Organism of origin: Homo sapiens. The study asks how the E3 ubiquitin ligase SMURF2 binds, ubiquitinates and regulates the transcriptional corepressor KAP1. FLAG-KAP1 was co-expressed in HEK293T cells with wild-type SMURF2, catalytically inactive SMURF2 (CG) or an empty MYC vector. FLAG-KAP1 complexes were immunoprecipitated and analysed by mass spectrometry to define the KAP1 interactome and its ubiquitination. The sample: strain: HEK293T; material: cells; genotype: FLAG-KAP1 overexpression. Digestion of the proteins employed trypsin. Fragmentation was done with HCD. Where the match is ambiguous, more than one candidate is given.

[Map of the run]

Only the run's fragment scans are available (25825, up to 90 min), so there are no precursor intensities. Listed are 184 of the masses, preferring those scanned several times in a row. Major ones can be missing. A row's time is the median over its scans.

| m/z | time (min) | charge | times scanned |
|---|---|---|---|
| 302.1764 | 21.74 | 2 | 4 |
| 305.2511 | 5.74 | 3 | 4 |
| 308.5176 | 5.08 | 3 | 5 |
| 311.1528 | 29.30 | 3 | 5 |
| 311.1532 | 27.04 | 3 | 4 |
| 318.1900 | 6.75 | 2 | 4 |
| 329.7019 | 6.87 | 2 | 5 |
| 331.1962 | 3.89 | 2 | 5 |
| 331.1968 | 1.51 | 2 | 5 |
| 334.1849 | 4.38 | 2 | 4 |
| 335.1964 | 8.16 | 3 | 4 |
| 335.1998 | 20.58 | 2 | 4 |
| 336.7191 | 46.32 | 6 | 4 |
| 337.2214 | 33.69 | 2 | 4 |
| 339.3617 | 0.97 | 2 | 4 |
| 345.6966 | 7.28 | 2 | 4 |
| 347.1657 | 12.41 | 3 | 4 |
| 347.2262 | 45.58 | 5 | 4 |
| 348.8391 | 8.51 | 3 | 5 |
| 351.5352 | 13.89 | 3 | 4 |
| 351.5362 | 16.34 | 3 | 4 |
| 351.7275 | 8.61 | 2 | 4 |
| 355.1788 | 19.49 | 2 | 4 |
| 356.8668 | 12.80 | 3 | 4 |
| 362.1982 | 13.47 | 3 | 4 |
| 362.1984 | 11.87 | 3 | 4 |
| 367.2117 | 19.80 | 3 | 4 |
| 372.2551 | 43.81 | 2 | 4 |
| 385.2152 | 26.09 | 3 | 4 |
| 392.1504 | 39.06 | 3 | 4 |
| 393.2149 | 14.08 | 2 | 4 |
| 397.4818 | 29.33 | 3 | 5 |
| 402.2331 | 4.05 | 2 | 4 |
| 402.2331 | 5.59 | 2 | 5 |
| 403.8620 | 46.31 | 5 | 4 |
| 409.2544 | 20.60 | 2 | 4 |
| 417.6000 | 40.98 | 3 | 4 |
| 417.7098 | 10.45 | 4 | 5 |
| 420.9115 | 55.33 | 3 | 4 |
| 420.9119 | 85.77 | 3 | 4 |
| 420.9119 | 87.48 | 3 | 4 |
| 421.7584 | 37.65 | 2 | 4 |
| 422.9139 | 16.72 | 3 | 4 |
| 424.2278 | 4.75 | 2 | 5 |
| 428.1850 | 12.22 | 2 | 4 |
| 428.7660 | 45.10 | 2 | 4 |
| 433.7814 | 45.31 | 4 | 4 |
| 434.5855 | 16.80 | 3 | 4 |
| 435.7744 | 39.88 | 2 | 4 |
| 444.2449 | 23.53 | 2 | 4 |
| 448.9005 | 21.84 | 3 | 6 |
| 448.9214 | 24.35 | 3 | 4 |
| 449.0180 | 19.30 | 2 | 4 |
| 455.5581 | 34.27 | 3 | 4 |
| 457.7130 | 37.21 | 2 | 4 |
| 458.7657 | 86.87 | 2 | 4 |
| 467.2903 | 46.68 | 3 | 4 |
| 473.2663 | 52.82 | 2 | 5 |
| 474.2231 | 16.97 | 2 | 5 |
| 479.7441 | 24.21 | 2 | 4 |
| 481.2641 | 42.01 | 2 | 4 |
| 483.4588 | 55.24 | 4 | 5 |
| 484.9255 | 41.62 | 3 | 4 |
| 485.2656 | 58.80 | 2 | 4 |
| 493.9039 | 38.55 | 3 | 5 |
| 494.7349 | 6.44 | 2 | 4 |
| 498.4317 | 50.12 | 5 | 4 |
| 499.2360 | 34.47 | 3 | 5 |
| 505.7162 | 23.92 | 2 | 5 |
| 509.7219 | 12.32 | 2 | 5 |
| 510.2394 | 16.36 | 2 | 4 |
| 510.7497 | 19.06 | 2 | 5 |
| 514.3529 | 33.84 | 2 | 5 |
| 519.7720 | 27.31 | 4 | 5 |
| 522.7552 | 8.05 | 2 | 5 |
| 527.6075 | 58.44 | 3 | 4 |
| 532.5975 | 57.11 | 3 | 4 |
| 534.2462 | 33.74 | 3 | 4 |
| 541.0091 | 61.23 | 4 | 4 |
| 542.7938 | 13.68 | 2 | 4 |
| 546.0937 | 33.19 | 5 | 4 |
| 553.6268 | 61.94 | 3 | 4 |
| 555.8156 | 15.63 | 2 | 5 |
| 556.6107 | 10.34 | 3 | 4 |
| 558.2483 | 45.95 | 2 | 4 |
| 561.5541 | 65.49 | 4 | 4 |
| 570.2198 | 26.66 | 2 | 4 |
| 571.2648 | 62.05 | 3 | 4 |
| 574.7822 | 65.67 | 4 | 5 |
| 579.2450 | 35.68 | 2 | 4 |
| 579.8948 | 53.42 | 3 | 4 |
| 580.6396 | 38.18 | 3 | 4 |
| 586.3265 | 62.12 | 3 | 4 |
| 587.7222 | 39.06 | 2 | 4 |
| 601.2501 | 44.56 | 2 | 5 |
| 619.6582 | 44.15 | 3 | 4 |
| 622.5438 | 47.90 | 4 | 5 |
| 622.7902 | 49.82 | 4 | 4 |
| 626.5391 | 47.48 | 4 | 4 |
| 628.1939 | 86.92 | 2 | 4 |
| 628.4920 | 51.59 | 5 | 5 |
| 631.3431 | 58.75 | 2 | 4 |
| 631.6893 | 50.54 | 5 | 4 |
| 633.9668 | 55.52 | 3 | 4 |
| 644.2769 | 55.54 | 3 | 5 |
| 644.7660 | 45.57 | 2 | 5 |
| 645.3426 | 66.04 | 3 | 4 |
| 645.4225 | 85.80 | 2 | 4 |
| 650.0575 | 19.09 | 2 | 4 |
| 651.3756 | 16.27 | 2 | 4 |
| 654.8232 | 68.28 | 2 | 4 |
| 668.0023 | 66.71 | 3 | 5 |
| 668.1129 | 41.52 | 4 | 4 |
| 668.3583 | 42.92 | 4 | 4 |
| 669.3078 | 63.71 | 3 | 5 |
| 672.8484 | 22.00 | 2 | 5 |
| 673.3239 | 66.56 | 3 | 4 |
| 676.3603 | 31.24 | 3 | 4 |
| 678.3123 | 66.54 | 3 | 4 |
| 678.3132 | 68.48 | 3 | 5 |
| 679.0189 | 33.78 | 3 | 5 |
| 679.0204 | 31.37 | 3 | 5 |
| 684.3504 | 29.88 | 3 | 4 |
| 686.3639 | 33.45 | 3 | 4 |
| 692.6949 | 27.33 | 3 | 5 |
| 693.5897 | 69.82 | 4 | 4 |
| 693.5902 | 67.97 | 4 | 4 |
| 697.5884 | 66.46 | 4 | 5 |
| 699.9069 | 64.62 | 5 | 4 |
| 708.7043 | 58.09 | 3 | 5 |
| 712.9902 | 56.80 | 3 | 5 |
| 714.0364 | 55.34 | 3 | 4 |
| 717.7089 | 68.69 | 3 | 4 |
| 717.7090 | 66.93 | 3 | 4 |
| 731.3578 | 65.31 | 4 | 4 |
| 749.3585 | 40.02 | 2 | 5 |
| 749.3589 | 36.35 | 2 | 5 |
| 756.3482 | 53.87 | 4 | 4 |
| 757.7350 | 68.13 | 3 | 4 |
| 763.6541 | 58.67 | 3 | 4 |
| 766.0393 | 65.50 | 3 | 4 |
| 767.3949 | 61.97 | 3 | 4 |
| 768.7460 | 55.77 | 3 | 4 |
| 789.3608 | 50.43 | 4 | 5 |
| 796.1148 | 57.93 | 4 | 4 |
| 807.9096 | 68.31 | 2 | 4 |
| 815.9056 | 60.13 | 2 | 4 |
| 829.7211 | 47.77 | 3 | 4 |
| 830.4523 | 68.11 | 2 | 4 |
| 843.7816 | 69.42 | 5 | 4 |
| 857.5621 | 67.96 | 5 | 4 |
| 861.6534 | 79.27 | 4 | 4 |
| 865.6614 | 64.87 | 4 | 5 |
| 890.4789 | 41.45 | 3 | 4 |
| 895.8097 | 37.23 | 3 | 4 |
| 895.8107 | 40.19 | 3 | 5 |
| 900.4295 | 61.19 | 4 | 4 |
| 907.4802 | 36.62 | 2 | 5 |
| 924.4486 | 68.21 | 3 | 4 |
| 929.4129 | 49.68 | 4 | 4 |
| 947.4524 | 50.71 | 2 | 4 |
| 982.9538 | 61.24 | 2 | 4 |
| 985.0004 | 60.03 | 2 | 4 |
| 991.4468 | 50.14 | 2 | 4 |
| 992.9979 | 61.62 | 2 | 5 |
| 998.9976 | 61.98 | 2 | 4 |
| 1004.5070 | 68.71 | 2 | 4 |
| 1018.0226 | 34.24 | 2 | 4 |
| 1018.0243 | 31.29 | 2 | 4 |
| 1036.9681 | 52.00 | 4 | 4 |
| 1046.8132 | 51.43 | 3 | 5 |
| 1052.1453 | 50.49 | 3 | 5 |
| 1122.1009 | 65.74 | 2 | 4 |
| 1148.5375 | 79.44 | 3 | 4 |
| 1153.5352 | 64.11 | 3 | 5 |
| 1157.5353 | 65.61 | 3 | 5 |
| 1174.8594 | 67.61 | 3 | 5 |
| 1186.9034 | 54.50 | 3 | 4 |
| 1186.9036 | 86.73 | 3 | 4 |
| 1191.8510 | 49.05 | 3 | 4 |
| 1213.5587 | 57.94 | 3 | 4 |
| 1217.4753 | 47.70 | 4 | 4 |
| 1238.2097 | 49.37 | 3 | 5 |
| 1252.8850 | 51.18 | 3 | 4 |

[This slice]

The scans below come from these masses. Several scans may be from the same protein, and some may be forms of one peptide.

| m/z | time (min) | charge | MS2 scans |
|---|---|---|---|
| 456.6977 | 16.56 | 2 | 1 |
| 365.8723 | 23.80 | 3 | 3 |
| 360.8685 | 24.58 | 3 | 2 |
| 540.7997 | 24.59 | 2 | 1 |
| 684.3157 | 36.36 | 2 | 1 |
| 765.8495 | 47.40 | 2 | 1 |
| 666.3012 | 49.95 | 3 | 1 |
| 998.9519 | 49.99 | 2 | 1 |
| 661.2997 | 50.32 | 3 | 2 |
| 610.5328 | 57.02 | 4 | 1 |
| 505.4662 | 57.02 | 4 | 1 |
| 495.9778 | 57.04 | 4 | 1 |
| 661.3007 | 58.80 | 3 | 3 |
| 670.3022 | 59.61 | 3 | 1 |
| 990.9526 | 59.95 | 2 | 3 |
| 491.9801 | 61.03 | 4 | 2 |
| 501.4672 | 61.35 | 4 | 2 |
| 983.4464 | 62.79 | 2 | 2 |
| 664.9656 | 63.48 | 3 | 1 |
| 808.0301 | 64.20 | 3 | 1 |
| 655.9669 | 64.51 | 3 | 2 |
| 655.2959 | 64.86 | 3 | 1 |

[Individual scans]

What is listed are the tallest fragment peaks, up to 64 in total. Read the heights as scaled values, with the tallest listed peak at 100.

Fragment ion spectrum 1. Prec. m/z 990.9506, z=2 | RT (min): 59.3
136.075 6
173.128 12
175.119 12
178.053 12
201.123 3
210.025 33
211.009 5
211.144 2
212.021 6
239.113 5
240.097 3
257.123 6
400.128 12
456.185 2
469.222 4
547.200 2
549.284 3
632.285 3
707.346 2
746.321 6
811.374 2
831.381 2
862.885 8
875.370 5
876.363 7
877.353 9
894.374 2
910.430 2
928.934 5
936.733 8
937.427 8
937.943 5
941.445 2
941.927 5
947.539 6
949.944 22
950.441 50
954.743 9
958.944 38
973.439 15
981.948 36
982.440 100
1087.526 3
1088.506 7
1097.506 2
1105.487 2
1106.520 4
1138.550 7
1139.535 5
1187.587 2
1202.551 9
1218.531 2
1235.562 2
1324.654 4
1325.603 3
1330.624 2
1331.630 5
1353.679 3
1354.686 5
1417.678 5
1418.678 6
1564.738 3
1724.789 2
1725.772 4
Rank 1: QQC(+57.02)FSKDIVENYFM(+15.99)R
Probability correct: 99%
What each peak is:
* 136.075 = Imm-Y
* 175.119 = y1
* 239.113 = b2-H2O
* 240.097 = b2-NH3
* 257.123 = b2
* 400.128 = b3-NH3
* 469.222 = y3
* 547.200 = b4-NH3
* 632.285 = y4
* 746.321 = y5
* 811.374 = y6-CH4SO
* 862.885 = y13++
* 875.370 = y6
* 876.363 = b7-H2O
* 877.353 = b7-NH3
* 894.374 = b7
* 958.944 = precursor-CH4SO++
* 981.948 = precursor-H2O++
* 982.440 = precursor-NH3++
* 1087.526 = y8
* 1088.506 = b9-H2O
* 1106.520 = b9
* 1138.550 = y9-CH4SO
* 1202.551 = y9
* 1218.531 = b10-NH3
* 1235.562 = b10
* 1330.624 = y10
* 1353.679 = y11-CH4SO
* 1417.678 = y11
* 1418.678 = y11 isotope
* 1564.738 = y12
* 1724.789 = y13

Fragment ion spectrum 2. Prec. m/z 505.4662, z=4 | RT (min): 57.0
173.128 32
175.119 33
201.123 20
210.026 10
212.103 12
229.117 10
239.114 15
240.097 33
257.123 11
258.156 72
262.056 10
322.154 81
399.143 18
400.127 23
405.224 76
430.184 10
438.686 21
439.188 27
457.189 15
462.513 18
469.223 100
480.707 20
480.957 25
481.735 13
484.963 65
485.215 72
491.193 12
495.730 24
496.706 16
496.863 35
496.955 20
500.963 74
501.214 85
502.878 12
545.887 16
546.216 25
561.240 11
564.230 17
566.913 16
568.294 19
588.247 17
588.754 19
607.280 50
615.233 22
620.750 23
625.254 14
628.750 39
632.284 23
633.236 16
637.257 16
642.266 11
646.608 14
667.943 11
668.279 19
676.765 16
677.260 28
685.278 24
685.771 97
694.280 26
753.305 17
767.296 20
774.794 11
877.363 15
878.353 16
Relative to scan 1, the neutral mass is about 37.95 Da heavier. Recurring here: scan 1's b2, y1, y3 and y4.
Rank 1: QQC(+57.02)FSKDIVENYFM(+15.99)R and a calcium ion in place of two protons (+37.947 Da), position not fixed by the fragments
Probability correct: 90%
What each peak is:
* 175.119 = y1
* 201.123 = internal-DI-CO
* 229.117 = internal-DI
* 239.114 = b2-H2O
* 240.097 = b2-NH3
* 257.123 = b2
* 258.156 = y2-CH4SO
* 322.154 = y2
* 399.143 = b3-H2O
* 400.127 = b3-NH3
* 405.224 = y3-CH4SO
* 438.686 = b7-H2O++
* 469.223 = y3
* 500.963 = precursor-H2O++++
* 501.214 = precursor-NH3++++
* 546.216 = b4-H2O
* 564.230 = b4
* 588.247 = y13+++
* 588.754 = y9-CH4SO++
* 620.750 = y9++
* 628.750 = b10-NH3++
* 632.284 = y4
* 633.236 = b5-H2O
* 637.257 = b10++
* 685.278 = b11-H2O++
* 685.771 = b11-NH3++
* 694.280 = b11++
* 767.296 = b12-NH3++

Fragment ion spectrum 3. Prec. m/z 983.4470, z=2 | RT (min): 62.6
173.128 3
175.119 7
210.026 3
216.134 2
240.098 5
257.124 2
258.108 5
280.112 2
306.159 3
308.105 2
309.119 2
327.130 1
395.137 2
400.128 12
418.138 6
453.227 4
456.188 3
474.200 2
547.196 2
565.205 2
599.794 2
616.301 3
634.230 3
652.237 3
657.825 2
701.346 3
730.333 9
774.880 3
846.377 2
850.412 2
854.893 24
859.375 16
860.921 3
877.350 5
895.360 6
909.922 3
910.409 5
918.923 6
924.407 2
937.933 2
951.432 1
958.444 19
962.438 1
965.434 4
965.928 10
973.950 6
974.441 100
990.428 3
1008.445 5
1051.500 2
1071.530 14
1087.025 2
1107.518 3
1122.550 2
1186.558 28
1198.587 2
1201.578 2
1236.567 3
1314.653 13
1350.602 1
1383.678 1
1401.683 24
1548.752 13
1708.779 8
Rank 1: Q(+0.98)QC(+57.02)FSKDIVENYFMR
Probability correct: 99%
What each peak is:
* 175.119 = y1
* 216.134 = internal-SK
* 240.098 = b2-H2O
* 258.108 = b2
* 280.112 = internal-C(+57.02)F-CO
* 306.159 = y2
* 308.105 = internal-C(+57.02)F
* 395.137 = internal-C(+57.02)FS
* 400.128 = b3-H2O
* 418.138 = b3
* 453.227 = y3
* 547.196 = b4-H2O
* 565.205 = b4
* 634.230 = b5-H2O
* 652.237 = b5
* 657.825 = y10++
* 701.346 = y11++
* 730.333 = y5
* 774.880 = y12++
* 846.377 = y13-NH3++
* 854.893 = y13++
* 859.375 = y6
* 877.350 = b7-H2O
* 895.360 = b7
* 909.922 = y14-H2O++
* 910.409 = y14-NH3++
* 918.923 = y14++
* 958.444 = y7
* 974.441 = precursor-H2O++
* 990.428 = b8-H2O
* 1008.445 = b8
* 1071.530 = y8
* 1107.518 = b9
* 1186.558 = y9
* 1236.567 = b10
* 1314.653 = y10
* 1350.602 = b11
* 1383.678 = y11-H2O
* 1401.683 = y11
* 1548.752 = y12
* 1708.779 = y13

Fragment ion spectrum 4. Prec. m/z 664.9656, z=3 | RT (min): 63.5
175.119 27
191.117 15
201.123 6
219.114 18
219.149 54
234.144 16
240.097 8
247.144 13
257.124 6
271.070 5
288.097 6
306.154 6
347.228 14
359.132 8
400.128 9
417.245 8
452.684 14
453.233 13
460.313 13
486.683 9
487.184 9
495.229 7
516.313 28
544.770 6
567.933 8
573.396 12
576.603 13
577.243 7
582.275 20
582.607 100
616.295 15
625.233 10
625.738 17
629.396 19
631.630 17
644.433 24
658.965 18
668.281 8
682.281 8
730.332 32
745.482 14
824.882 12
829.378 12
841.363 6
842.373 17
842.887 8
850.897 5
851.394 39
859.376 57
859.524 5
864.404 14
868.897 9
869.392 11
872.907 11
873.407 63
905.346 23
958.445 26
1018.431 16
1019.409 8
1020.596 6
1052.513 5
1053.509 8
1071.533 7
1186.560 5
Compared with scan 1, this peptide measures about 11.99 Da heavier. The peaks in common include that scan's b2 and y1. Shifted by that mass, divided by the ion's charge: that scan's y13++ to 868.897.
Rank 1: QQC(+57.02)FSK(+27.99)DIVENYFMR
Probability correct: 50%
Other candidates: QQC(+57.02)FS(+27.99)KDIVENYFMR - 35%
What each peak is (first sequence):
* 175.119 = y1
* 240.097 = b2-NH3
* 257.124 = b2
* 306.154 = y2
* 400.128 = b3-NH3
* 452.684 = b7-H2O++
* 453.233 = y3
* 616.295 = y4
* 658.965 = precursor-H2O+++
* 730.332 = y5
* 841.363 = y6-H2O
* 859.376 = y6
* 868.897 = y13++
* 869.392 = y13++ isotope
* 905.346 = b7-NH3
* 958.445 = y7
* 1018.431 = b8-NH3
* 1053.509 = y8-H2O
* 1071.533 = y8
* 1186.560 = y9

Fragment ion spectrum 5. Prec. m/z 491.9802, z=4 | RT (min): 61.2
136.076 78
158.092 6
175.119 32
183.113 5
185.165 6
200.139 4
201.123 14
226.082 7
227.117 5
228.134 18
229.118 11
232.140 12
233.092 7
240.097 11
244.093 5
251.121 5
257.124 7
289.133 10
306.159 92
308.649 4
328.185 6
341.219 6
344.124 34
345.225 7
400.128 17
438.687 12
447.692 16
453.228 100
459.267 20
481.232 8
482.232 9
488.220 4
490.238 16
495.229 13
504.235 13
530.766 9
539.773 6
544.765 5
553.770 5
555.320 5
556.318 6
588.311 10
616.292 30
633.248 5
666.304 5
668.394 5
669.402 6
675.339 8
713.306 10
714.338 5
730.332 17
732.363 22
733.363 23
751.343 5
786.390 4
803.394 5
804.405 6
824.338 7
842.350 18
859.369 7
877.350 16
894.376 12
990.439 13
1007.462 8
Against scan 3, the neutral mass is about 0.99 Da lighter. Recurring here: scan 3's y1, y2, y3, y5 and y6. Shifted by that mass: scan 3's b2 to 257.124, b7 to 894.376, b8 to 1007.462.
Rank 1: QQC(+57.02)FSKDIVENYFMR
Probability correct: 99%
What each peak is:
* 136.076 = Imm-Y
* 158.092 = y1-NH3
* 175.119 = y1
* 201.123 = internal-DI-CO
* 226.082 = internal-EN-H2O
* 227.117 = y3++
* 229.118 = internal-DI
* 240.097 = b2-NH3
* 244.093 = internal-EN
* 257.124 = b2
* 289.133 = y2-NH3
* 306.159 = y2
* 308.649 = y4++
* 328.185 = internal-DIV
* 400.128 = b3-NH3
* 438.687 = b7-H2O++
* 447.692 = b7++
* 453.228 = y3
* 495.229 = b8-H2O++
* 504.235 = b8++
* 544.765 = b9-H2O++
* 553.770 = b9++
* 616.292 = y4
* 633.248 = b5-H2O
* 666.304 = b11-H2O++
* 713.306 = y5-NH3
* 730.332 = y5
* 842.350 = y6-NH3
* 859.369 = y6
* 877.350 = b7-NH3
* 894.376 = b7
* 990.439 = b8-NH3
* 1007.462 = b8
Further peaks fit a co-eluting peptide: LNLVDLAGSENIGR [z=3] - b2 228.134, y2 232.140, b3 341.219, y3 345.225, y4 459.267, y5 588.311, b6 668.394, y6 675.339, y7 732.363

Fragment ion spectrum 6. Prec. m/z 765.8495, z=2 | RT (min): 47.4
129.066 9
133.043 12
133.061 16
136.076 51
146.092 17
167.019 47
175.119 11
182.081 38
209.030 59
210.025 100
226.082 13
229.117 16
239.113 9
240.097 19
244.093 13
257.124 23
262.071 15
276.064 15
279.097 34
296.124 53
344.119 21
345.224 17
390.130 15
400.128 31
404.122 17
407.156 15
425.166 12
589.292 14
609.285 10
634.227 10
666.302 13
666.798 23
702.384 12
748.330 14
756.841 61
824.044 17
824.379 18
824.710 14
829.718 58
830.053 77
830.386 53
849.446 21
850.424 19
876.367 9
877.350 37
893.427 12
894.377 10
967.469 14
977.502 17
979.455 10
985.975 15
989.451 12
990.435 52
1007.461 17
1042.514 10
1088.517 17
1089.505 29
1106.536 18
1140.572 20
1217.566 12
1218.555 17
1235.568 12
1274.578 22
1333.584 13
Relative to scan 5, this peptide measures about 434.21 Da lighter. Recurring here: that scan's b2, b7 and b8. Moved by the same mass: scan 5's y4 to 182.081 (y1 here), y5 to 296.124 (y2 here), y6 to 425.166 (y3 here).
Rank 1: QQC(+57.02)FSKDIVENY
Probability correct: 99%
What each peak is:
* 133.043 = Imm-C(cam)
* 136.076 = Imm-Y
* 182.081 = y1
* 226.082 = internal-EN-H2O
* 229.117 = internal-DI
* 239.113 = b2-H2O
* 240.097 = b2-NH3
* 244.093 = internal-EN
* 257.124 = b2
* 279.097 = y2-NH3
* 296.124 = y2
* 400.128 = b3-NH3
* 407.156 = y3-H2O
* 425.166 = y3
* 609.285 = b10-H2O++
* 634.227 = b5-NH3
* 666.302 = b11-H2O++
* 666.798 = b11-NH3++
* 756.841 = precursor-H2O++
* 876.367 = b7-H2O
* 877.350 = b7-NH3
* 894.377 = b7
* 967.469 = y8
* 989.451 = b8-H2O
* 990.435 = b8-NH3
* 1007.461 = b8
* 1088.517 = b9-H2O
* 1089.505 = b9-NH3
* 1106.536 = b9
* 1217.566 = b10-H2O
* 1218.555 = b10-NH3
* 1235.568 = b10
* 1274.578 = y10

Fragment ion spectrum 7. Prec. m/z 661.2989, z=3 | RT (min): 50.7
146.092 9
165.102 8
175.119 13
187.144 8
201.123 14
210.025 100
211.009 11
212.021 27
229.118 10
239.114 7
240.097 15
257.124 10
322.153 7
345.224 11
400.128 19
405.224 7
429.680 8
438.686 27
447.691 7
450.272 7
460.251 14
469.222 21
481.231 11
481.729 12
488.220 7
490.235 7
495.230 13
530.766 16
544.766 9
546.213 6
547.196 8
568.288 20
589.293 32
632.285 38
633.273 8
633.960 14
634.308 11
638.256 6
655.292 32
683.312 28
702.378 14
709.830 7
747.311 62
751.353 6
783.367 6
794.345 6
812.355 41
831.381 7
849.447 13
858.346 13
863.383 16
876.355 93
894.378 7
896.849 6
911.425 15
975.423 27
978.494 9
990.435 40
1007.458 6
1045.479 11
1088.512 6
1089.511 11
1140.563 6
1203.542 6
Relative to scan 1, this peptide measures about 0.99 Da heavier. The peaks in common include scan 1's b2, b7, y1, y3 and y4. Moved by the same mass, divided by the ion's charge: scan 1's y5 to 747.311, y6 to 876.355, y8 to 1088.512, y9 to 1203.542, y13++ to 863.383.
Rank 1: QQC(+57.02)FSKDIVEN(+0.98)YFM(+15.99)R
Probability correct: 99%
What each peak is:
* 175.119 = y1
* 201.123 = internal-DI-CO
* 229.118 = internal-DI
* 239.114 = b2-H2O
* 240.097 = b2-NH3
* 257.124 = b2
* 322.153 = y2
* 400.128 = b3-NH3
* 405.224 = y3-CH4SO
* 429.680 = y6-H2O++
* 438.686 = y6++
* 447.691 = b7++
* 469.222 = y3
* 488.220 = y7++
* 495.230 = b8-H2O++
* 546.213 = b4-H2O
* 547.196 = b4-NH3
* 568.288 = y4-CH4SO
* 632.285 = y4
* 655.292 = precursor-H2O+++
* 683.312 = y5-CH4SO
* 709.830 = y11++
* 747.311 = y5
* 783.367 = y12++
* 812.355 = y6-CH4SO
* 831.381 = y13-CH4SO++
* 858.346 = y6-H2O
* 863.383 = y13++
* 876.355 = y6
* 894.378 = b7
* 911.425 = y7-CH4SO
* 975.423 = y7
* 990.435 = b8-NH3
* 1007.458 = b8
* 1088.512 = y8
* 1089.511 = b9-NH3
* 1203.542 = y9

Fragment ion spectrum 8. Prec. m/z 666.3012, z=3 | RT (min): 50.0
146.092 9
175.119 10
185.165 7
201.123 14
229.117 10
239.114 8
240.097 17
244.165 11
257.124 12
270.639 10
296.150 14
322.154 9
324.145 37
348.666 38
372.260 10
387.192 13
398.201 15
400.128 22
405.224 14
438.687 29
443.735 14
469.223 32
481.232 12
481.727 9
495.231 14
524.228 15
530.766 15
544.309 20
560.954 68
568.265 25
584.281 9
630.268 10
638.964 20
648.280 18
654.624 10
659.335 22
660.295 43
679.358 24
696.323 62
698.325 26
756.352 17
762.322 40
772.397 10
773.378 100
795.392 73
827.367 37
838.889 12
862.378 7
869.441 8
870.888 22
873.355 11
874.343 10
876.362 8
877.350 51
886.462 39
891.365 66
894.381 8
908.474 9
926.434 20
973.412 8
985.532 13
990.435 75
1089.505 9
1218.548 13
Relative to scan 5, this peptide measures about 31.99 Da heavier. The peaks in common include scan 5's b2, b7 and y1. Moved by the same mass: scan 5's y4 to 648.280, y5 to 762.322, y6 to 891.365.
Rank 1: QQC(+57.02)FSKDIVENYFM(+31.99)R
Probability correct: 90%
What each peak is:
* 175.119 = y1
* 239.114 = b2-H2O
* 240.097 = b2-NH3
* 257.124 = b2
* 400.128 = b3-NH3
* 438.687 = b7-H2O++
* 495.231 = b8-H2O++
* 630.268 = y4-H2O
* 648.280 = y4
* 660.295 = precursor-H2O+++
* 762.322 = y5
* 862.378 = y13-NH3++
* 870.888 = y13++
* 873.355 = y6-H2O
* 874.343 = y6-NH3
* 876.362 = b7-H2O
* 877.350 = b7-NH3
* 891.365 = y6
* 894.381 = b7
* 973.412 = y7-NH3
* 990.435 = y7
* 1089.505 = b9-NH3
* 1218.548 = y9

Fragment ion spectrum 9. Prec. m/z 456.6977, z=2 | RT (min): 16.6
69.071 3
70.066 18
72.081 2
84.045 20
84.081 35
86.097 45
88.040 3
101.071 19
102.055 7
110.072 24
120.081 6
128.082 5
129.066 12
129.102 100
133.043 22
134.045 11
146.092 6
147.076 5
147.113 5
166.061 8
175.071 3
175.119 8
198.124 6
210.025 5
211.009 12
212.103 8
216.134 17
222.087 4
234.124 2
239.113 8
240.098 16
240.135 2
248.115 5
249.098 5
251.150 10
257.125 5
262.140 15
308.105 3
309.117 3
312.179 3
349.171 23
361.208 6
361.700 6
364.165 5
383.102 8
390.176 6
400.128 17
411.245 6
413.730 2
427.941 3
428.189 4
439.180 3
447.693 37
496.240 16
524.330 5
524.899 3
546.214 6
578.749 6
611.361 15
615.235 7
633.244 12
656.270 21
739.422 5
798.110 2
Against scan 6, the neutral mass is about 618.30 Da lighter. Shared peaks include that scan's b2. Shifted by that mass: scan 6's y8 to 349.171 (y3 here), y10 to 656.270 (y5 here).
Rank 1: QQC(+57.02)FSKD
Probability correct: 99%
What each peak is:
* 84.045 = Imm-Q-NH3
* 84.081 = Imm-K-NH3
* 88.040 = Imm-D
* 101.071 = a1
* 120.081 = Imm-F
* 133.043 = Imm-C(cam)
* 134.045 = y1
* 239.113 = b2-H2O
* 240.098 = b2-NH3
* 257.125 = b2
* 262.140 = y2
* 349.171 = y3
* 390.176 = b6++
* 400.128 = b3-NH3
* 447.693 = precursor-H2O++
* 496.240 = y4
* 546.214 = b4-H2O
* 633.244 = b5-H2O
* 656.270 = y5

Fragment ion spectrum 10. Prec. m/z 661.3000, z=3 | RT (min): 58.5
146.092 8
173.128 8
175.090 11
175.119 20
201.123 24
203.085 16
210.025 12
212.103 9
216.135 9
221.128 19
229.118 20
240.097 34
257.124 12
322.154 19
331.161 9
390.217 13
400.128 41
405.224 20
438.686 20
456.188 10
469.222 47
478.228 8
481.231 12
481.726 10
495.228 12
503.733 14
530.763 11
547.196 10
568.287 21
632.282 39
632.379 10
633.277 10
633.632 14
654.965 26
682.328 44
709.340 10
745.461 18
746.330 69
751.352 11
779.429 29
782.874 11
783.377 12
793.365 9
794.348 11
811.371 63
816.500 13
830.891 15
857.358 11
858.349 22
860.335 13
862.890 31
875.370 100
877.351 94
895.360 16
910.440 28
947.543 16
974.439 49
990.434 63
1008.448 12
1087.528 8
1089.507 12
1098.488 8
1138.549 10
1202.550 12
Same precursor as scan 7, but 8 min later. A modification may sit on another residue here, which would move the fragments between the two sites. Shared peaks include scan 7's y1, y2, y3 and y4.
Rank 1: Q(+0.98)QC(+57.02)FSKDIVENYFM(+15.99)R
Probability correct: 90%
Other candidates: QQ(+0.98)C(+57.02)FSKDIVENYFM(+15.99)R - 5%
What each peak is (first sequence):
* 175.119 = y1
* 201.123 = internal-DI-CO
* 216.135 = internal-SK
* 229.118 = internal-DI
* 240.097 = b2-H2O
* 322.154 = y2
* 331.161 = internal-SKD
* 400.128 = b3-H2O
* 405.224 = y3-CH4SO
* 469.222 = y3
* 478.228 = internal-FSKD
* 547.196 = b4-H2O
* 568.287 = y4-CH4SO
* 632.282 = y4
* 682.328 = y5-CH4SO
* 709.340 = y11++
* 746.330 = y5
* 782.874 = y12++
* 783.377 = y12++ isotope
* 811.371 = y6-CH4SO
* 830.891 = y13-CH4SO++
* 857.358 = y6-H2O
* 858.349 = y6-NH3
* 862.890 = y13++
* 875.370 = y6
* 877.351 = b7-H2O
* 895.360 = b7
* 910.440 = y7-CH4SO
* 974.439 = y7
* 990.434 = b8-H2O
* 1008.448 = b8
* 1087.528 = y8
* 1089.507 = b9-H2O
* 1138.549 = y9-CH4SO
* 1202.550 = y9

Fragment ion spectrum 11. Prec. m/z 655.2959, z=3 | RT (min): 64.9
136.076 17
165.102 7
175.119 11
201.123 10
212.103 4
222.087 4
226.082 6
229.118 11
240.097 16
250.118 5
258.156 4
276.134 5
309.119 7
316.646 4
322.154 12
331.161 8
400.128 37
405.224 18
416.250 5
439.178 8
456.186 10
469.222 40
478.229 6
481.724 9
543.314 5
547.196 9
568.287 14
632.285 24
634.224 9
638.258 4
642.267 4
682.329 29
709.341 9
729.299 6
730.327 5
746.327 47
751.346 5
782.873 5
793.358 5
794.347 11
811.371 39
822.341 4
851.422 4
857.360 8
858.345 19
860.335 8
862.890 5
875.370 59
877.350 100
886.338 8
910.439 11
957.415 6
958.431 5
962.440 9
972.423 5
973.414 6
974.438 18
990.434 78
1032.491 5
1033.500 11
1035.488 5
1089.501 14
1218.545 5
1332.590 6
Against scan 1, the neutral mass is about 17.02 Da lighter. The peaks in common include scan 1's y1, y3, y4, y5, y6 and y13++. Shifted by that mass: that scan's b2 to 240.097, b7 to 877.350, b9 to 1089.501, b10 to 1218.545.
Rank 1: (-17.03)-QQC(+57.02)FSKDIVENYFM(+15.99)R
Probability correct: 99%
What each peak is:
* 136.076 = Imm-Y
* 175.119 = y1
* 201.123 = internal-DI-CO
* 212.103 = a2
* 222.087 = b2-H2O
* 229.118 = internal-DI
* 240.097 = b2
* 258.156 = y2-CH4SO
* 316.646 = y4++
* 322.154 = y2
* 331.161 = internal-SKD
* 400.128 = b3
* 405.224 = y3-CH4SO
* 439.178 = b7++
* 469.222 = y3
* 478.229 = internal-FSKD
* 547.196 = b4
* 568.287 = y4-CH4SO
* 632.285 = y4
* 634.224 = b5
* 682.329 = y5-CH4SO
* 709.341 = y11++
* 729.299 = y5-NH3
* 746.327 = y5
* 782.873 = y12++
* 811.371 = y6-CH4SO
* 857.360 = y6-H2O
* 858.345 = y6-NH3
* 862.890 = y13++
* 875.370 = y6
* 877.350 = b7
* 910.439 = y7-CH4SO
* 957.415 = y7-NH3
* 962.440 = a8
* 972.423 = b8-H2O
* 973.414 = b8-NH3
* 974.438 = y7
* 990.434 = b8
* 1089.501 = b9
* 1218.545 = b10
* 1332.590 = b11

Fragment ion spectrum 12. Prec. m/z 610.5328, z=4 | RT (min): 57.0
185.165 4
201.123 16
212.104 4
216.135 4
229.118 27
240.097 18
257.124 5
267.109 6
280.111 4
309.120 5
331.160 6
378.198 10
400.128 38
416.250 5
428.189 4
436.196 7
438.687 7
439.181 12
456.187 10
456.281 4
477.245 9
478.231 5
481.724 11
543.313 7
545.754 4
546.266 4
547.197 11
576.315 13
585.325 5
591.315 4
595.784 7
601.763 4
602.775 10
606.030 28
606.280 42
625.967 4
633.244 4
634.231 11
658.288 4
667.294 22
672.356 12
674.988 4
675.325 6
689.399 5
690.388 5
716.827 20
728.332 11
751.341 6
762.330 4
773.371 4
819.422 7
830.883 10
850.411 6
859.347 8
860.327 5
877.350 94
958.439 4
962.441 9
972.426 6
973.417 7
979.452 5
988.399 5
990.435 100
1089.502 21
Against scan 2, the neutral mass is about 420.27 Da heavier. The peaks in common include scan 2's b2. Moved by the same mass, divided by the ion's charge: scan 2's y9++ to 830.883 (y14++ here), y13+++ to 728.332 (y18+++ here).
Rank 1: QQC(+57.02)FSKDIVENYFMRDSGSK
Probability correct: 99%
What each peak is:
* 201.123 = internal-DI-CO
* 216.135 = y2-H2O
* 229.118 = internal-DI
* 240.097 = b2-NH3
* 257.124 = b2
* 331.160 = internal-SKD
* 378.198 = y4
* 400.128 = b3-NH3
* 438.687 = b7-H2O++
* 439.181 = b7-NH3++
* 456.281 = internal-KDIV
* 478.231 = internal-FSKD
* 545.754 = y9++
* 547.197 = b4-NH3
* 602.775 = y10++
* 606.030 = precursor-H2O++++
* 606.280 = precursor-NH3++++
* 625.967 = y16+++
* 633.244 = b5-H2O
* 634.231 = b5-NH3
* 658.288 = y11-H2O++
* 667.294 = y11++
* 674.988 = y17+++
* 675.325 = y17+++ isotope
* 716.827 = y12++
* 728.332 = y18+++
* 762.330 = b6-NH3
* 773.371 = y13++
* 830.883 = y14++
* 877.350 = b7-NH3
* 990.435 = b8-NH3
* 1089.502 = b9-NH3

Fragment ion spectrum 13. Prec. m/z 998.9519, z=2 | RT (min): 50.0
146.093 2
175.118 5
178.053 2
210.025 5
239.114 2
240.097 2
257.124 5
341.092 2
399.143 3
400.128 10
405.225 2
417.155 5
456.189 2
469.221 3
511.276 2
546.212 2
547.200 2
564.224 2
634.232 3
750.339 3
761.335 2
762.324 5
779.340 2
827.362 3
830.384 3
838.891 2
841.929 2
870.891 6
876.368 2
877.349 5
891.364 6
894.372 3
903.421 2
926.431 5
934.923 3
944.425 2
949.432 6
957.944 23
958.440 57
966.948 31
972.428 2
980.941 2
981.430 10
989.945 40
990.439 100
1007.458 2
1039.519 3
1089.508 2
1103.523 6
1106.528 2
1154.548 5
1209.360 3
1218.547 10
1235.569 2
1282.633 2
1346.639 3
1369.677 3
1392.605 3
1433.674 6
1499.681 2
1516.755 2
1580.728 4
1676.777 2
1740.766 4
Same neutral mass as scan 8, at another charge and at about the same time. Shared peaks include scan 8's b2, b7, y1, y5, y6, y7, y9 and y13++.
Rank 1: QQC(+57.02)FSKDIVENYFM(+31.99)R
Probability correct: 90%
What each peak is:
* 175.118 = y1
* 239.114 = b2-H2O
* 240.097 = b2-NH3
* 257.124 = b2
* 399.143 = b3-H2O
* 400.128 = b3-NH3
* 417.155 = b3
* 546.212 = b4-H2O
* 547.200 = b4-NH3
* 564.224 = b4
* 634.232 = b5-NH3
* 761.335 = b6-H2O
* 762.324 = y5
* 779.340 = b6
* 830.384 = b13++
* 870.891 = y13++
* 876.368 = b7-H2O
* 877.349 = b7-NH3
* 891.364 = y6
* 894.372 = b7
* 934.923 = y14++
* 972.428 = y7-H2O
* 989.945 = precursor-H2O++
* 990.439 = y7
* 1007.458 = b8
* 1089.508 = b9-NH3
* 1103.523 = y8
* 1106.528 = b9
* 1218.547 = y9
* 1235.569 = b10
* 1346.639 = y10
* 1433.674 = y11
* 1580.728 = y12
* 1740.766 = y13

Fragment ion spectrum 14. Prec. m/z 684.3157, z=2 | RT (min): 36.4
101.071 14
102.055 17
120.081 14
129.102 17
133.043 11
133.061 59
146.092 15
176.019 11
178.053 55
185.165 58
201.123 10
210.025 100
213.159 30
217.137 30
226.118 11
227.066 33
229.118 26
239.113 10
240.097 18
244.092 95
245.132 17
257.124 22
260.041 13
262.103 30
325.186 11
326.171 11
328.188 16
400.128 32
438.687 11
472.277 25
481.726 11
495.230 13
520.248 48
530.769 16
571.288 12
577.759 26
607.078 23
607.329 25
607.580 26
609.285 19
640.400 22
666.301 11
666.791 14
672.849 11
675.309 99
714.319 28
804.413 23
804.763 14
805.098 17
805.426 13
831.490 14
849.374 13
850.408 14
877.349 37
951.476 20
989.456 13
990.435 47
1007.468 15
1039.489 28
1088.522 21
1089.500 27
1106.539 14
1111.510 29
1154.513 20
Against scan 6, the neutral mass is about 163.07 Da lighter. Shared peaks include scan 6's b2, b8 and b9. Moved by the same mass: scan 6's y2 to 133.061 (y1 here), y3 to 262.103 (y2 here), y8 to 804.413 (y7 here), y10 to 1111.510 (y9 here).
Rank 1: QQC(+57.02)FSKDIVEN
Probability correct: 99%
What each peak is:
* 101.071 = a1
* 102.055 = Imm-E
* 120.081 = Imm-F
* 133.043 = Imm-C(cam)
* 133.061 = y1
* 185.165 = internal-IV-CO
* 201.123 = internal-DI-CO
* 213.159 = internal-IV
* 229.118 = internal-DI
* 239.113 = b2-H2O
* 240.097 = b2-NH3
* 244.092 = y2-H2O
* 257.124 = b2
* 262.103 = y2
* 328.188 = internal-DIV
* 400.128 = b3-NH3
* 438.687 = b7-H2O++
* 495.230 = b8-H2O++
* 609.285 = b10-H2O++
* 675.309 = precursor-H2O++
* 804.413 = y7
* 877.349 = b7-NH3
* 951.476 = y8
* 989.456 = b8-H2O
* 990.435 = b8-NH3
* 1007.468 = b8
* 1088.522 = b9-H2O
* 1089.500 = b9-NH3
* 1106.539 = b9
* 1111.510 = y9

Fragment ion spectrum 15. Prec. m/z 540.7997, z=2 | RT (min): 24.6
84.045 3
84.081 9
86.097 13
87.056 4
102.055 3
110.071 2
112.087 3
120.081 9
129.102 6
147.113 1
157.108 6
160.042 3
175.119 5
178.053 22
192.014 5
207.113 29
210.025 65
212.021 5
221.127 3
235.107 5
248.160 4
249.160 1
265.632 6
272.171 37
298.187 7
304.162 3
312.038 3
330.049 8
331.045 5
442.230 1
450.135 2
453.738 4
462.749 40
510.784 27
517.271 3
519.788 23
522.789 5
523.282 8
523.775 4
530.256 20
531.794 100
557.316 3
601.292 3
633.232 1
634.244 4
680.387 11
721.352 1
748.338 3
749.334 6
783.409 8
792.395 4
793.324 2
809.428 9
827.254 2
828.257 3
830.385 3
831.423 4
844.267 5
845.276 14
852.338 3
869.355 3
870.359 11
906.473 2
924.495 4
Rank 1: (+27.99)-LRPEREPR
Probability correct: 80%
What each peak is:
* 84.045 = Imm-E-H2O
* 86.097 = Imm-L/I
* 102.055 = Imm-E
* 112.087 = Imm-R-NH3
* 157.108 = y1-H2O
* 175.119 = y1
* 272.171 = y2
* 298.187 = b2
* 453.738 = b7++
* 531.794 = precursor-H2O++
* 557.316 = y4
* 680.387 = b5
* 783.409 = y6
* 792.395 = b6-NH3
* 809.428 = b6
* 906.473 = b7

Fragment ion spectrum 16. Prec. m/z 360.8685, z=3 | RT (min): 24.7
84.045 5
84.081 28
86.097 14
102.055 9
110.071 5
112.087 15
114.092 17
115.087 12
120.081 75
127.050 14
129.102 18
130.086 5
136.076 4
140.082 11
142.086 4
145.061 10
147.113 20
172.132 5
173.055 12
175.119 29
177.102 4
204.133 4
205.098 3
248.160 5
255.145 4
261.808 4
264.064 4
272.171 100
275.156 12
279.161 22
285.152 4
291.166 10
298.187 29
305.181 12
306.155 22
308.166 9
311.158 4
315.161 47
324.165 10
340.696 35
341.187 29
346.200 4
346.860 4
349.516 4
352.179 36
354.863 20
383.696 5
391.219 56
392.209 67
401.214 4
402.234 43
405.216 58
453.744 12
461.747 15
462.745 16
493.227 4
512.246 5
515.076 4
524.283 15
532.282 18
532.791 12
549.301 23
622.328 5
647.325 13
Rank 1: (+27.99)-LRPEREPR
Probability correct: 85%
What each peak is:
* 84.045 = Imm-E-H2O
* 86.097 = Imm-L/I
* 102.055 = Imm-E
* 112.087 = Imm-R-NH3
* 114.092 = a1
* 142.086 = b1
* 175.119 = y1
* 255.145 = y2-NH3
* 261.808 = y6+++
* 272.171 = y2
* 279.161 = y4++
* 298.187 = b2
* 340.696 = b5++
* 354.863 = precursor-H2O+++
* 383.696 = y6-NH3++
* 392.209 = y6++
* 401.214 = y3
* 405.216 = b6++
* 453.744 = b7++
* 461.747 = y7-NH3++
* 512.246 = internal-PERE
* 524.283 = b4

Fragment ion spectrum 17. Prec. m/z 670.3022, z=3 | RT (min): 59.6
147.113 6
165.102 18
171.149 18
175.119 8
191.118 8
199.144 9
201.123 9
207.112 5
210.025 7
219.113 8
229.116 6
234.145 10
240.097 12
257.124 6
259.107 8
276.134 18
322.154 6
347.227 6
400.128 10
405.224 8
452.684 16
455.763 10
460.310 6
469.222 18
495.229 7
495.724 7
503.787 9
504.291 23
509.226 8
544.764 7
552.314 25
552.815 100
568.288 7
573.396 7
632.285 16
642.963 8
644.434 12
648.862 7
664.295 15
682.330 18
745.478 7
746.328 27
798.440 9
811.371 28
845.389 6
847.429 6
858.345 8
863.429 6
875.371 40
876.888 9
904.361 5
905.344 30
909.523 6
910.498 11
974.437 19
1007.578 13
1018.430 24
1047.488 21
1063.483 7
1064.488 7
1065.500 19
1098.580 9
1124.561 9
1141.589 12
Rank 1: QQC(+57.02)FS(+27.99)KDIVENYFM(+15.99)R
Probability correct: 50%
Other candidates: QQC(+57.02)FSK(+27.99)DIVENYFM(+15.99)R - 40%
What each peak is (first sequence):
* 175.119 = y1
* 240.097 = b2-NH3
* 257.124 = b2
* 322.154 = y2
* 400.128 = b3-NH3
* 405.224 = y3-CH4SO
* 452.684 = b7-H2O++
* 469.222 = y3
* 509.226 = b8-H2O++
* 568.288 = y4-CH4SO
* 632.285 = y4
* 664.295 = precursor-H2O+++
* 682.330 = y5-CH4SO
* 746.328 = y5
* 811.371 = y6-CH4SO
* 858.345 = y6-NH3
* 875.371 = y6
* 876.888 = y13++
* 904.361 = b7-H2O
* 905.344 = b7-NH3
* 974.437 = y7
* 1018.430 = b8-NH3

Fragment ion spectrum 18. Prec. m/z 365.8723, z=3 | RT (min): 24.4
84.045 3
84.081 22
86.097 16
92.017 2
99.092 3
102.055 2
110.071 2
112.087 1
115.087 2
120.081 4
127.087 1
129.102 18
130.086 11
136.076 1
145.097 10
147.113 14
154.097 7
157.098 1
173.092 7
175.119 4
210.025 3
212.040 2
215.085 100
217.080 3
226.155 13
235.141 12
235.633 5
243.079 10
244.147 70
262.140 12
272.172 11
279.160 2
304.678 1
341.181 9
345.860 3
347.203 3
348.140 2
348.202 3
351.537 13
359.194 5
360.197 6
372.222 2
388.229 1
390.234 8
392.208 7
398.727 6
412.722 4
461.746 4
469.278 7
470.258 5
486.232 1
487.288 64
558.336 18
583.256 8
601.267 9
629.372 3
Rank 1: (+43.01)-LRPEREPR
Probability correct: 35%
What each peak is:
* 84.045 = Imm-E-H2O
* 86.097 = Imm-L/I
* 102.055 = Imm-E
* 112.087 = Imm-R-NH3
* 129.102 = a1
* 157.098 = b1
* 175.119 = y1
* 272.172 = y2
* 279.160 = y4++
* 348.202 = b5++
* 360.197 = precursor-NH3+++
* 392.208 = y6++
* 412.722 = b6++
* 461.746 = y7-NH3++
* 470.258 = y7++

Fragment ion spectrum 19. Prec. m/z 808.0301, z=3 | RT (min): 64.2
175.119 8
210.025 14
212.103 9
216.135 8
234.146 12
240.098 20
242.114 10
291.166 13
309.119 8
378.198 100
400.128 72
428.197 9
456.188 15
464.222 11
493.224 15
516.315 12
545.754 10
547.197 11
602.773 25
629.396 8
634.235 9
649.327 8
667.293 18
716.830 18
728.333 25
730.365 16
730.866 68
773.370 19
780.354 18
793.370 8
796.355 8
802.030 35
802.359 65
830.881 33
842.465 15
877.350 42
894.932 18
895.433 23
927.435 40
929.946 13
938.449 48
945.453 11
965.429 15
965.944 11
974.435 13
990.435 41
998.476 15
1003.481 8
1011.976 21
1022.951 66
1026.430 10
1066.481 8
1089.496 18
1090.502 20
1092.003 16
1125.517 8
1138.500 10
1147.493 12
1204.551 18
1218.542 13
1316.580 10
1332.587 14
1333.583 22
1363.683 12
Against scan 12, the neutral mass is about 17.03 Da lighter. Recurring here: that scan's y4, y9++, y10++, y11++, y12++, y13++, y14++ and y18+++. Moved by the same mass: scan 12's b2 to 240.098.
Rank 1: (-17.03)-QQC(+57.02)FSKDIVENYFMRDSGSK
Probability correct: 99%
What each peak is:
* 212.103 = a2
* 216.135 = y2-H2O
* 234.146 = y2
* 240.098 = b2
* 291.166 = y3
* 378.198 = y4
* 400.128 = b3
* 464.222 = y8++
* 493.224 = y5
* 545.754 = y9++
* 547.197 = b4
* 602.773 = y10++
* 634.235 = b5
* 649.327 = y6
* 667.293 = y11++
* 716.830 = y12++
* 728.333 = y18+++
* 773.370 = y13++
* 780.354 = y7
* 802.030 = precursor-H2O+++
* 802.359 = precursor-NH3+++
* 830.881 = y14++
* 877.350 = b7
* 894.932 = y15++
* 895.433 = y15++ isotope
* 927.435 = y8
* 929.946 = y16-NH3++
* 938.449 = y16++
* 965.429 = b15++
* 990.435 = b8
* 1003.481 = y17-NH3++
* 1011.976 = y17++
* 1022.951 = b16++
* 1089.496 = b9
* 1090.502 = y9
* 1092.003 = y18++
* 1138.500 = b19++
* 1204.551 = y10
* 1218.542 = b10
* 1332.587 = b11
* 1333.583 = y11

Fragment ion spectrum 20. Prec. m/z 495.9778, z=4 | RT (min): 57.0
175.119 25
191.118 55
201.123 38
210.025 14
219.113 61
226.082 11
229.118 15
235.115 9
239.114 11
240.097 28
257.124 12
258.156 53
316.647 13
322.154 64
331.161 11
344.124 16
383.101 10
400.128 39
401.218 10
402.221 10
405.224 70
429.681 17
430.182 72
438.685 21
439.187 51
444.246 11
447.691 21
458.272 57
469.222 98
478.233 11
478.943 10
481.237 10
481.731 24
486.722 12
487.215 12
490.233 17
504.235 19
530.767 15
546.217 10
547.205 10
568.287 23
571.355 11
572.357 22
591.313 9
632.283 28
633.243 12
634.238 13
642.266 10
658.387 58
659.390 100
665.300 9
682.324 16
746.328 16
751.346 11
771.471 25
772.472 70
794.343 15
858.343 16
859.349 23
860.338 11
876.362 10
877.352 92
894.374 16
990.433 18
The same neutral mass as scan 1, at another charge, but 2 min earlier. Recurring here: scan 1's b2, b7, y1, y3, y4 and y5.
Rank 1: QQC(+57.02)FSKDIVENYFM(+15.99)R
Probability correct: 99%
What each peak is:
* 175.119 = y1
* 235.115 = y3++
* 239.114 = b2-H2O
* 240.097 = b2-NH3
* 257.124 = b2
* 258.156 = y2-CH4SO
* 316.647 = y4++
* 322.154 = y2
* 331.161 = internal-SKD
* 400.128 = b3-NH3
* 405.224 = y3-CH4SO
* 429.681 = y6-NH3++
* 438.685 = b7-H2O++
* 444.246 = internal-SKDI
* 447.691 = b7++
* 469.222 = y3
* 504.235 = b8++
* 546.217 = b4-H2O
* 568.287 = y4-CH4SO
* 632.283 = y4
* 633.243 = b5-H2O
* 746.328 = y5
* 858.343 = y6-NH3
* 876.362 = b7-H2O
* 877.352 = b7-NH3
* 894.374 = b7
* 990.433 = b8-NH3

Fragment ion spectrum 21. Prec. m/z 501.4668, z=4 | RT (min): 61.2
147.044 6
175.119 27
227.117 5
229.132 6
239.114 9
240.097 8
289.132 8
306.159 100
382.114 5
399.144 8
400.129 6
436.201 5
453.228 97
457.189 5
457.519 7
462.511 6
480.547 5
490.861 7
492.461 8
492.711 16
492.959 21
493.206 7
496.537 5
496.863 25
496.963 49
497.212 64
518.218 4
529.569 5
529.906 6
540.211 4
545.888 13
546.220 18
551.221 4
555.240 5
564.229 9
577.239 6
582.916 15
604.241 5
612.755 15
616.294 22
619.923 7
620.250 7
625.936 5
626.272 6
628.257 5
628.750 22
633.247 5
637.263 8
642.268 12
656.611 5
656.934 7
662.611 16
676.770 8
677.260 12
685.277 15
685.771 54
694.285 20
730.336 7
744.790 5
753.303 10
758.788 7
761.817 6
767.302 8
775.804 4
Compared with scan 2, the neutral mass is about 16.00 Da lighter. Recurring here: scan 2's b4, b10++, b11++ and y1. Shifted by that mass, divided by the ion's charge: scan 2's y2 to 306.159, y3 to 453.228, y4 to 616.294, y9++ to 612.755, y13+++ to 582.916.
Rank 1: QQC(+57.02)FSKDIVENYFMR with a calcium ion in place of two protons (+37.947 Da); the site is not settled
Probability correct: 90%
What each peak is:
* 175.119 = y1
* 227.117 = y3++
* 229.132 = a2
* 239.114 = b2-H2O
* 240.097 = b2-NH3
* 289.132 = y2-NH3
* 306.159 = y2
* 399.144 = b3-H2O
* 400.129 = b3-NH3
* 436.201 = y3-NH3
* 453.228 = y3
* 480.547 = y11+++
* 496.963 = precursor-H2O++++
* 497.212 = precursor-NH3++++
* 529.569 = y12+++
* 529.906 = y12+++ isotope
* 546.220 = b4-H2O
* 564.229 = b4
* 582.916 = y13+++
* 604.241 = y9-NH3++
* 612.755 = y9++
* 616.294 = y4
* 628.257 = b10-H2O++
* 628.750 = b10-NH3++
* 633.247 = b5-H2O
* 637.263 = b10++
* 685.277 = b11-H2O++
* 685.771 = b11-NH3++
* 694.285 = b11++
* 730.336 = y5
* 767.302 = b12-NH3++

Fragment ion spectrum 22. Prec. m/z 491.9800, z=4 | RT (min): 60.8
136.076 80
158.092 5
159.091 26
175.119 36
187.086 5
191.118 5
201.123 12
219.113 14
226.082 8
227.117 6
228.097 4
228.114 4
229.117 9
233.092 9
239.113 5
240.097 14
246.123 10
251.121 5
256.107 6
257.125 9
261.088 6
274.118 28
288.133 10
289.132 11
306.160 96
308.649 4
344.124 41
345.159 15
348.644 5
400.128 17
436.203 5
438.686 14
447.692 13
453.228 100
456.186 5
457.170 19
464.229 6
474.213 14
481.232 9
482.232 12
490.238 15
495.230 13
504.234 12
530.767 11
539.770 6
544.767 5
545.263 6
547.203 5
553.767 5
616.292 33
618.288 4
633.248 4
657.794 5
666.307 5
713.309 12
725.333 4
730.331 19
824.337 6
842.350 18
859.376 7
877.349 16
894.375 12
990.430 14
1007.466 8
The same precursor as scan 5 and at about the same time. Recurring here: scan 5's y1, y2, y3, y3++, y4, y4++, y5 and y6.
Rank 1: QQC(+57.02)FSKDIVENYFMR
Probability correct: 99%
What each peak is:
* 136.076 = Imm-Y
* 158.092 = y1-NH3
* 175.119 = y1
* 201.123 = internal-DI-CO
* 227.117 = y3++
* 229.117 = internal-DI
* 239.113 = b2-H2O
* 240.097 = b2-NH3
* 257.125 = b2
* 289.132 = y2-NH3
* 306.160 = y2
* 308.649 = y4++
* 400.128 = b3-NH3
* 436.203 = y3-NH3
* 438.686 = b7-H2O++
* 447.692 = b7++
* 453.228 = y3
* 495.230 = b8-H2O++
* 504.234 = b8++
* 544.767 = b9-H2O++
* 553.767 = b9++
* 616.292 = y4
* 618.288 = b10++
* 633.248 = b5-H2O
* 666.307 = b11-H2O++
* 713.309 = y5-NH3
* 730.331 = y5
* 842.350 = y6-NH3
* 859.376 = y6
* 877.349 = b7-NH3
* 894.375 = b7
* 990.430 = b8-NH3
* 1007.466 = b8

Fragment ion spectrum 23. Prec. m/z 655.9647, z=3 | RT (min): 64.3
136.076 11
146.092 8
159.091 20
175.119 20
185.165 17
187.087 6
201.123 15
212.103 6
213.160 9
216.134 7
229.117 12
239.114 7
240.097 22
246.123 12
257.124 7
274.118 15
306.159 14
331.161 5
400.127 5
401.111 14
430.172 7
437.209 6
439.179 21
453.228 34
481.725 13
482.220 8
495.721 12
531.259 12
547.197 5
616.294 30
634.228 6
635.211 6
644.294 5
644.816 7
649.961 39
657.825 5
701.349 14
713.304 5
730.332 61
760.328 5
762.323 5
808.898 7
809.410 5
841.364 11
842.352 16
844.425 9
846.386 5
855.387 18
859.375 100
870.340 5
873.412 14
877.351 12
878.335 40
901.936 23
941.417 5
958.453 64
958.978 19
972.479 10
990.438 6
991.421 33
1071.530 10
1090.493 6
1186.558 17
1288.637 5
Rank 1: no confident match

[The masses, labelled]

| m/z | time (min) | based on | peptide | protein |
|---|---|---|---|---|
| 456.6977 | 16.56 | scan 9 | QQC(+57.02)FSKD | TRIM28 |
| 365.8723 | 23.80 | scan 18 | (+43.01)-LRPEREPR (only a guess) | TRIM28, if the peptide is right |
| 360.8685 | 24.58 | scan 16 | (+27.99)-LRPEREPR | TRIM28 |
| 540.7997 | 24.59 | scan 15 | (+27.99)-LRPEREPR (uncertain) | TRIM28, if the peptide is right |
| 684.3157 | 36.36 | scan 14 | QQC(+57.02)FSKDIVEN | TRIM28 |
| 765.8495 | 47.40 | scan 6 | QQC(+57.02)FSKDIVENY | TRIM28 |
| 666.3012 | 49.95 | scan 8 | QQC(+57.02)FSKDIVENYFM(+31.99)R | TRIM28 |
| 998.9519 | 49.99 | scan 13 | QQC(+57.02)FSKDIVENYFM(+31.99)R | TRIM28 |
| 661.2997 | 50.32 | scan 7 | QQC(+57.02)FSKDIVEN(+0.98)YFM(+15.99)R | TRIM28 |
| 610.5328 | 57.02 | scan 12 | QQC(+57.02)FSKDIVENYFMRDSGSK | TRIM28 |
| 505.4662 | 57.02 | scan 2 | QQC(+57.02)FSKDIVENYFM(+15.99)R, carrying a calcium ion in place of two protons (+37.947 Da) at an undetermined site | TRIM28 |
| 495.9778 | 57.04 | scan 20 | QQC(+57.02)FSKDIVENYFM(+15.99)R | TRIM28 |
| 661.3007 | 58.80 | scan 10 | Q(+0.98)QC(+57.02)FSKDIVENYFM(+15.99)R (site uncertain) | TRIM28 |
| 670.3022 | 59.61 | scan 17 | QQC(+57.02)FS(+27.99)KDIVENYFM(+15.99)R (site uncertain) | TRIM28 |
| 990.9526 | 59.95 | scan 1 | QQC(+57.02)FSKDIVENYFM(+15.99)R | TRIM28 |
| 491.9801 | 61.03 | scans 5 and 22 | QQC(+57.02)FSKDIVENYFMR | TRIM28 |
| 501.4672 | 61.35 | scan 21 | QQC(+57.02)FSKDIVENYFMR with a calcium ion in place of two protons (+37.947 Da) (unlocalised) | TRIM28 |
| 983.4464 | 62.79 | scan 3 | Q(+0.98)QC(+57.02)FSKDIVENYFMR | TRIM28 |
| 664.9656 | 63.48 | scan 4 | QQC(+57.02)FSK(+27.99)DIVENYFMR (site uncertain) | TRIM28 |
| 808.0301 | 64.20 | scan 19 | (-17.03)-QQC(+57.02)FSKDIVENYFMRDSGSK | TRIM28 |
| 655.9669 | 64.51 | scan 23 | unknown | - |
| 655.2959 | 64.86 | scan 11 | (-17.03)-QQC(+57.02)FSKDIVENYFM(+15.99)R | TRIM28 |

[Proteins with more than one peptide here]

- Scans 1, 2, 3, 4, 5, 6, 7, 8, 9, 10, 11, 12, 13, 14, 16, 17, 19, 20, 21 and 22: 6 peptides of Transcription intermediary factor 1-beta (TRIM28, Q13263). These scans cover residues 72-79 and 122-141 of its 835 residues. Scans 15 and 18 may belong here too.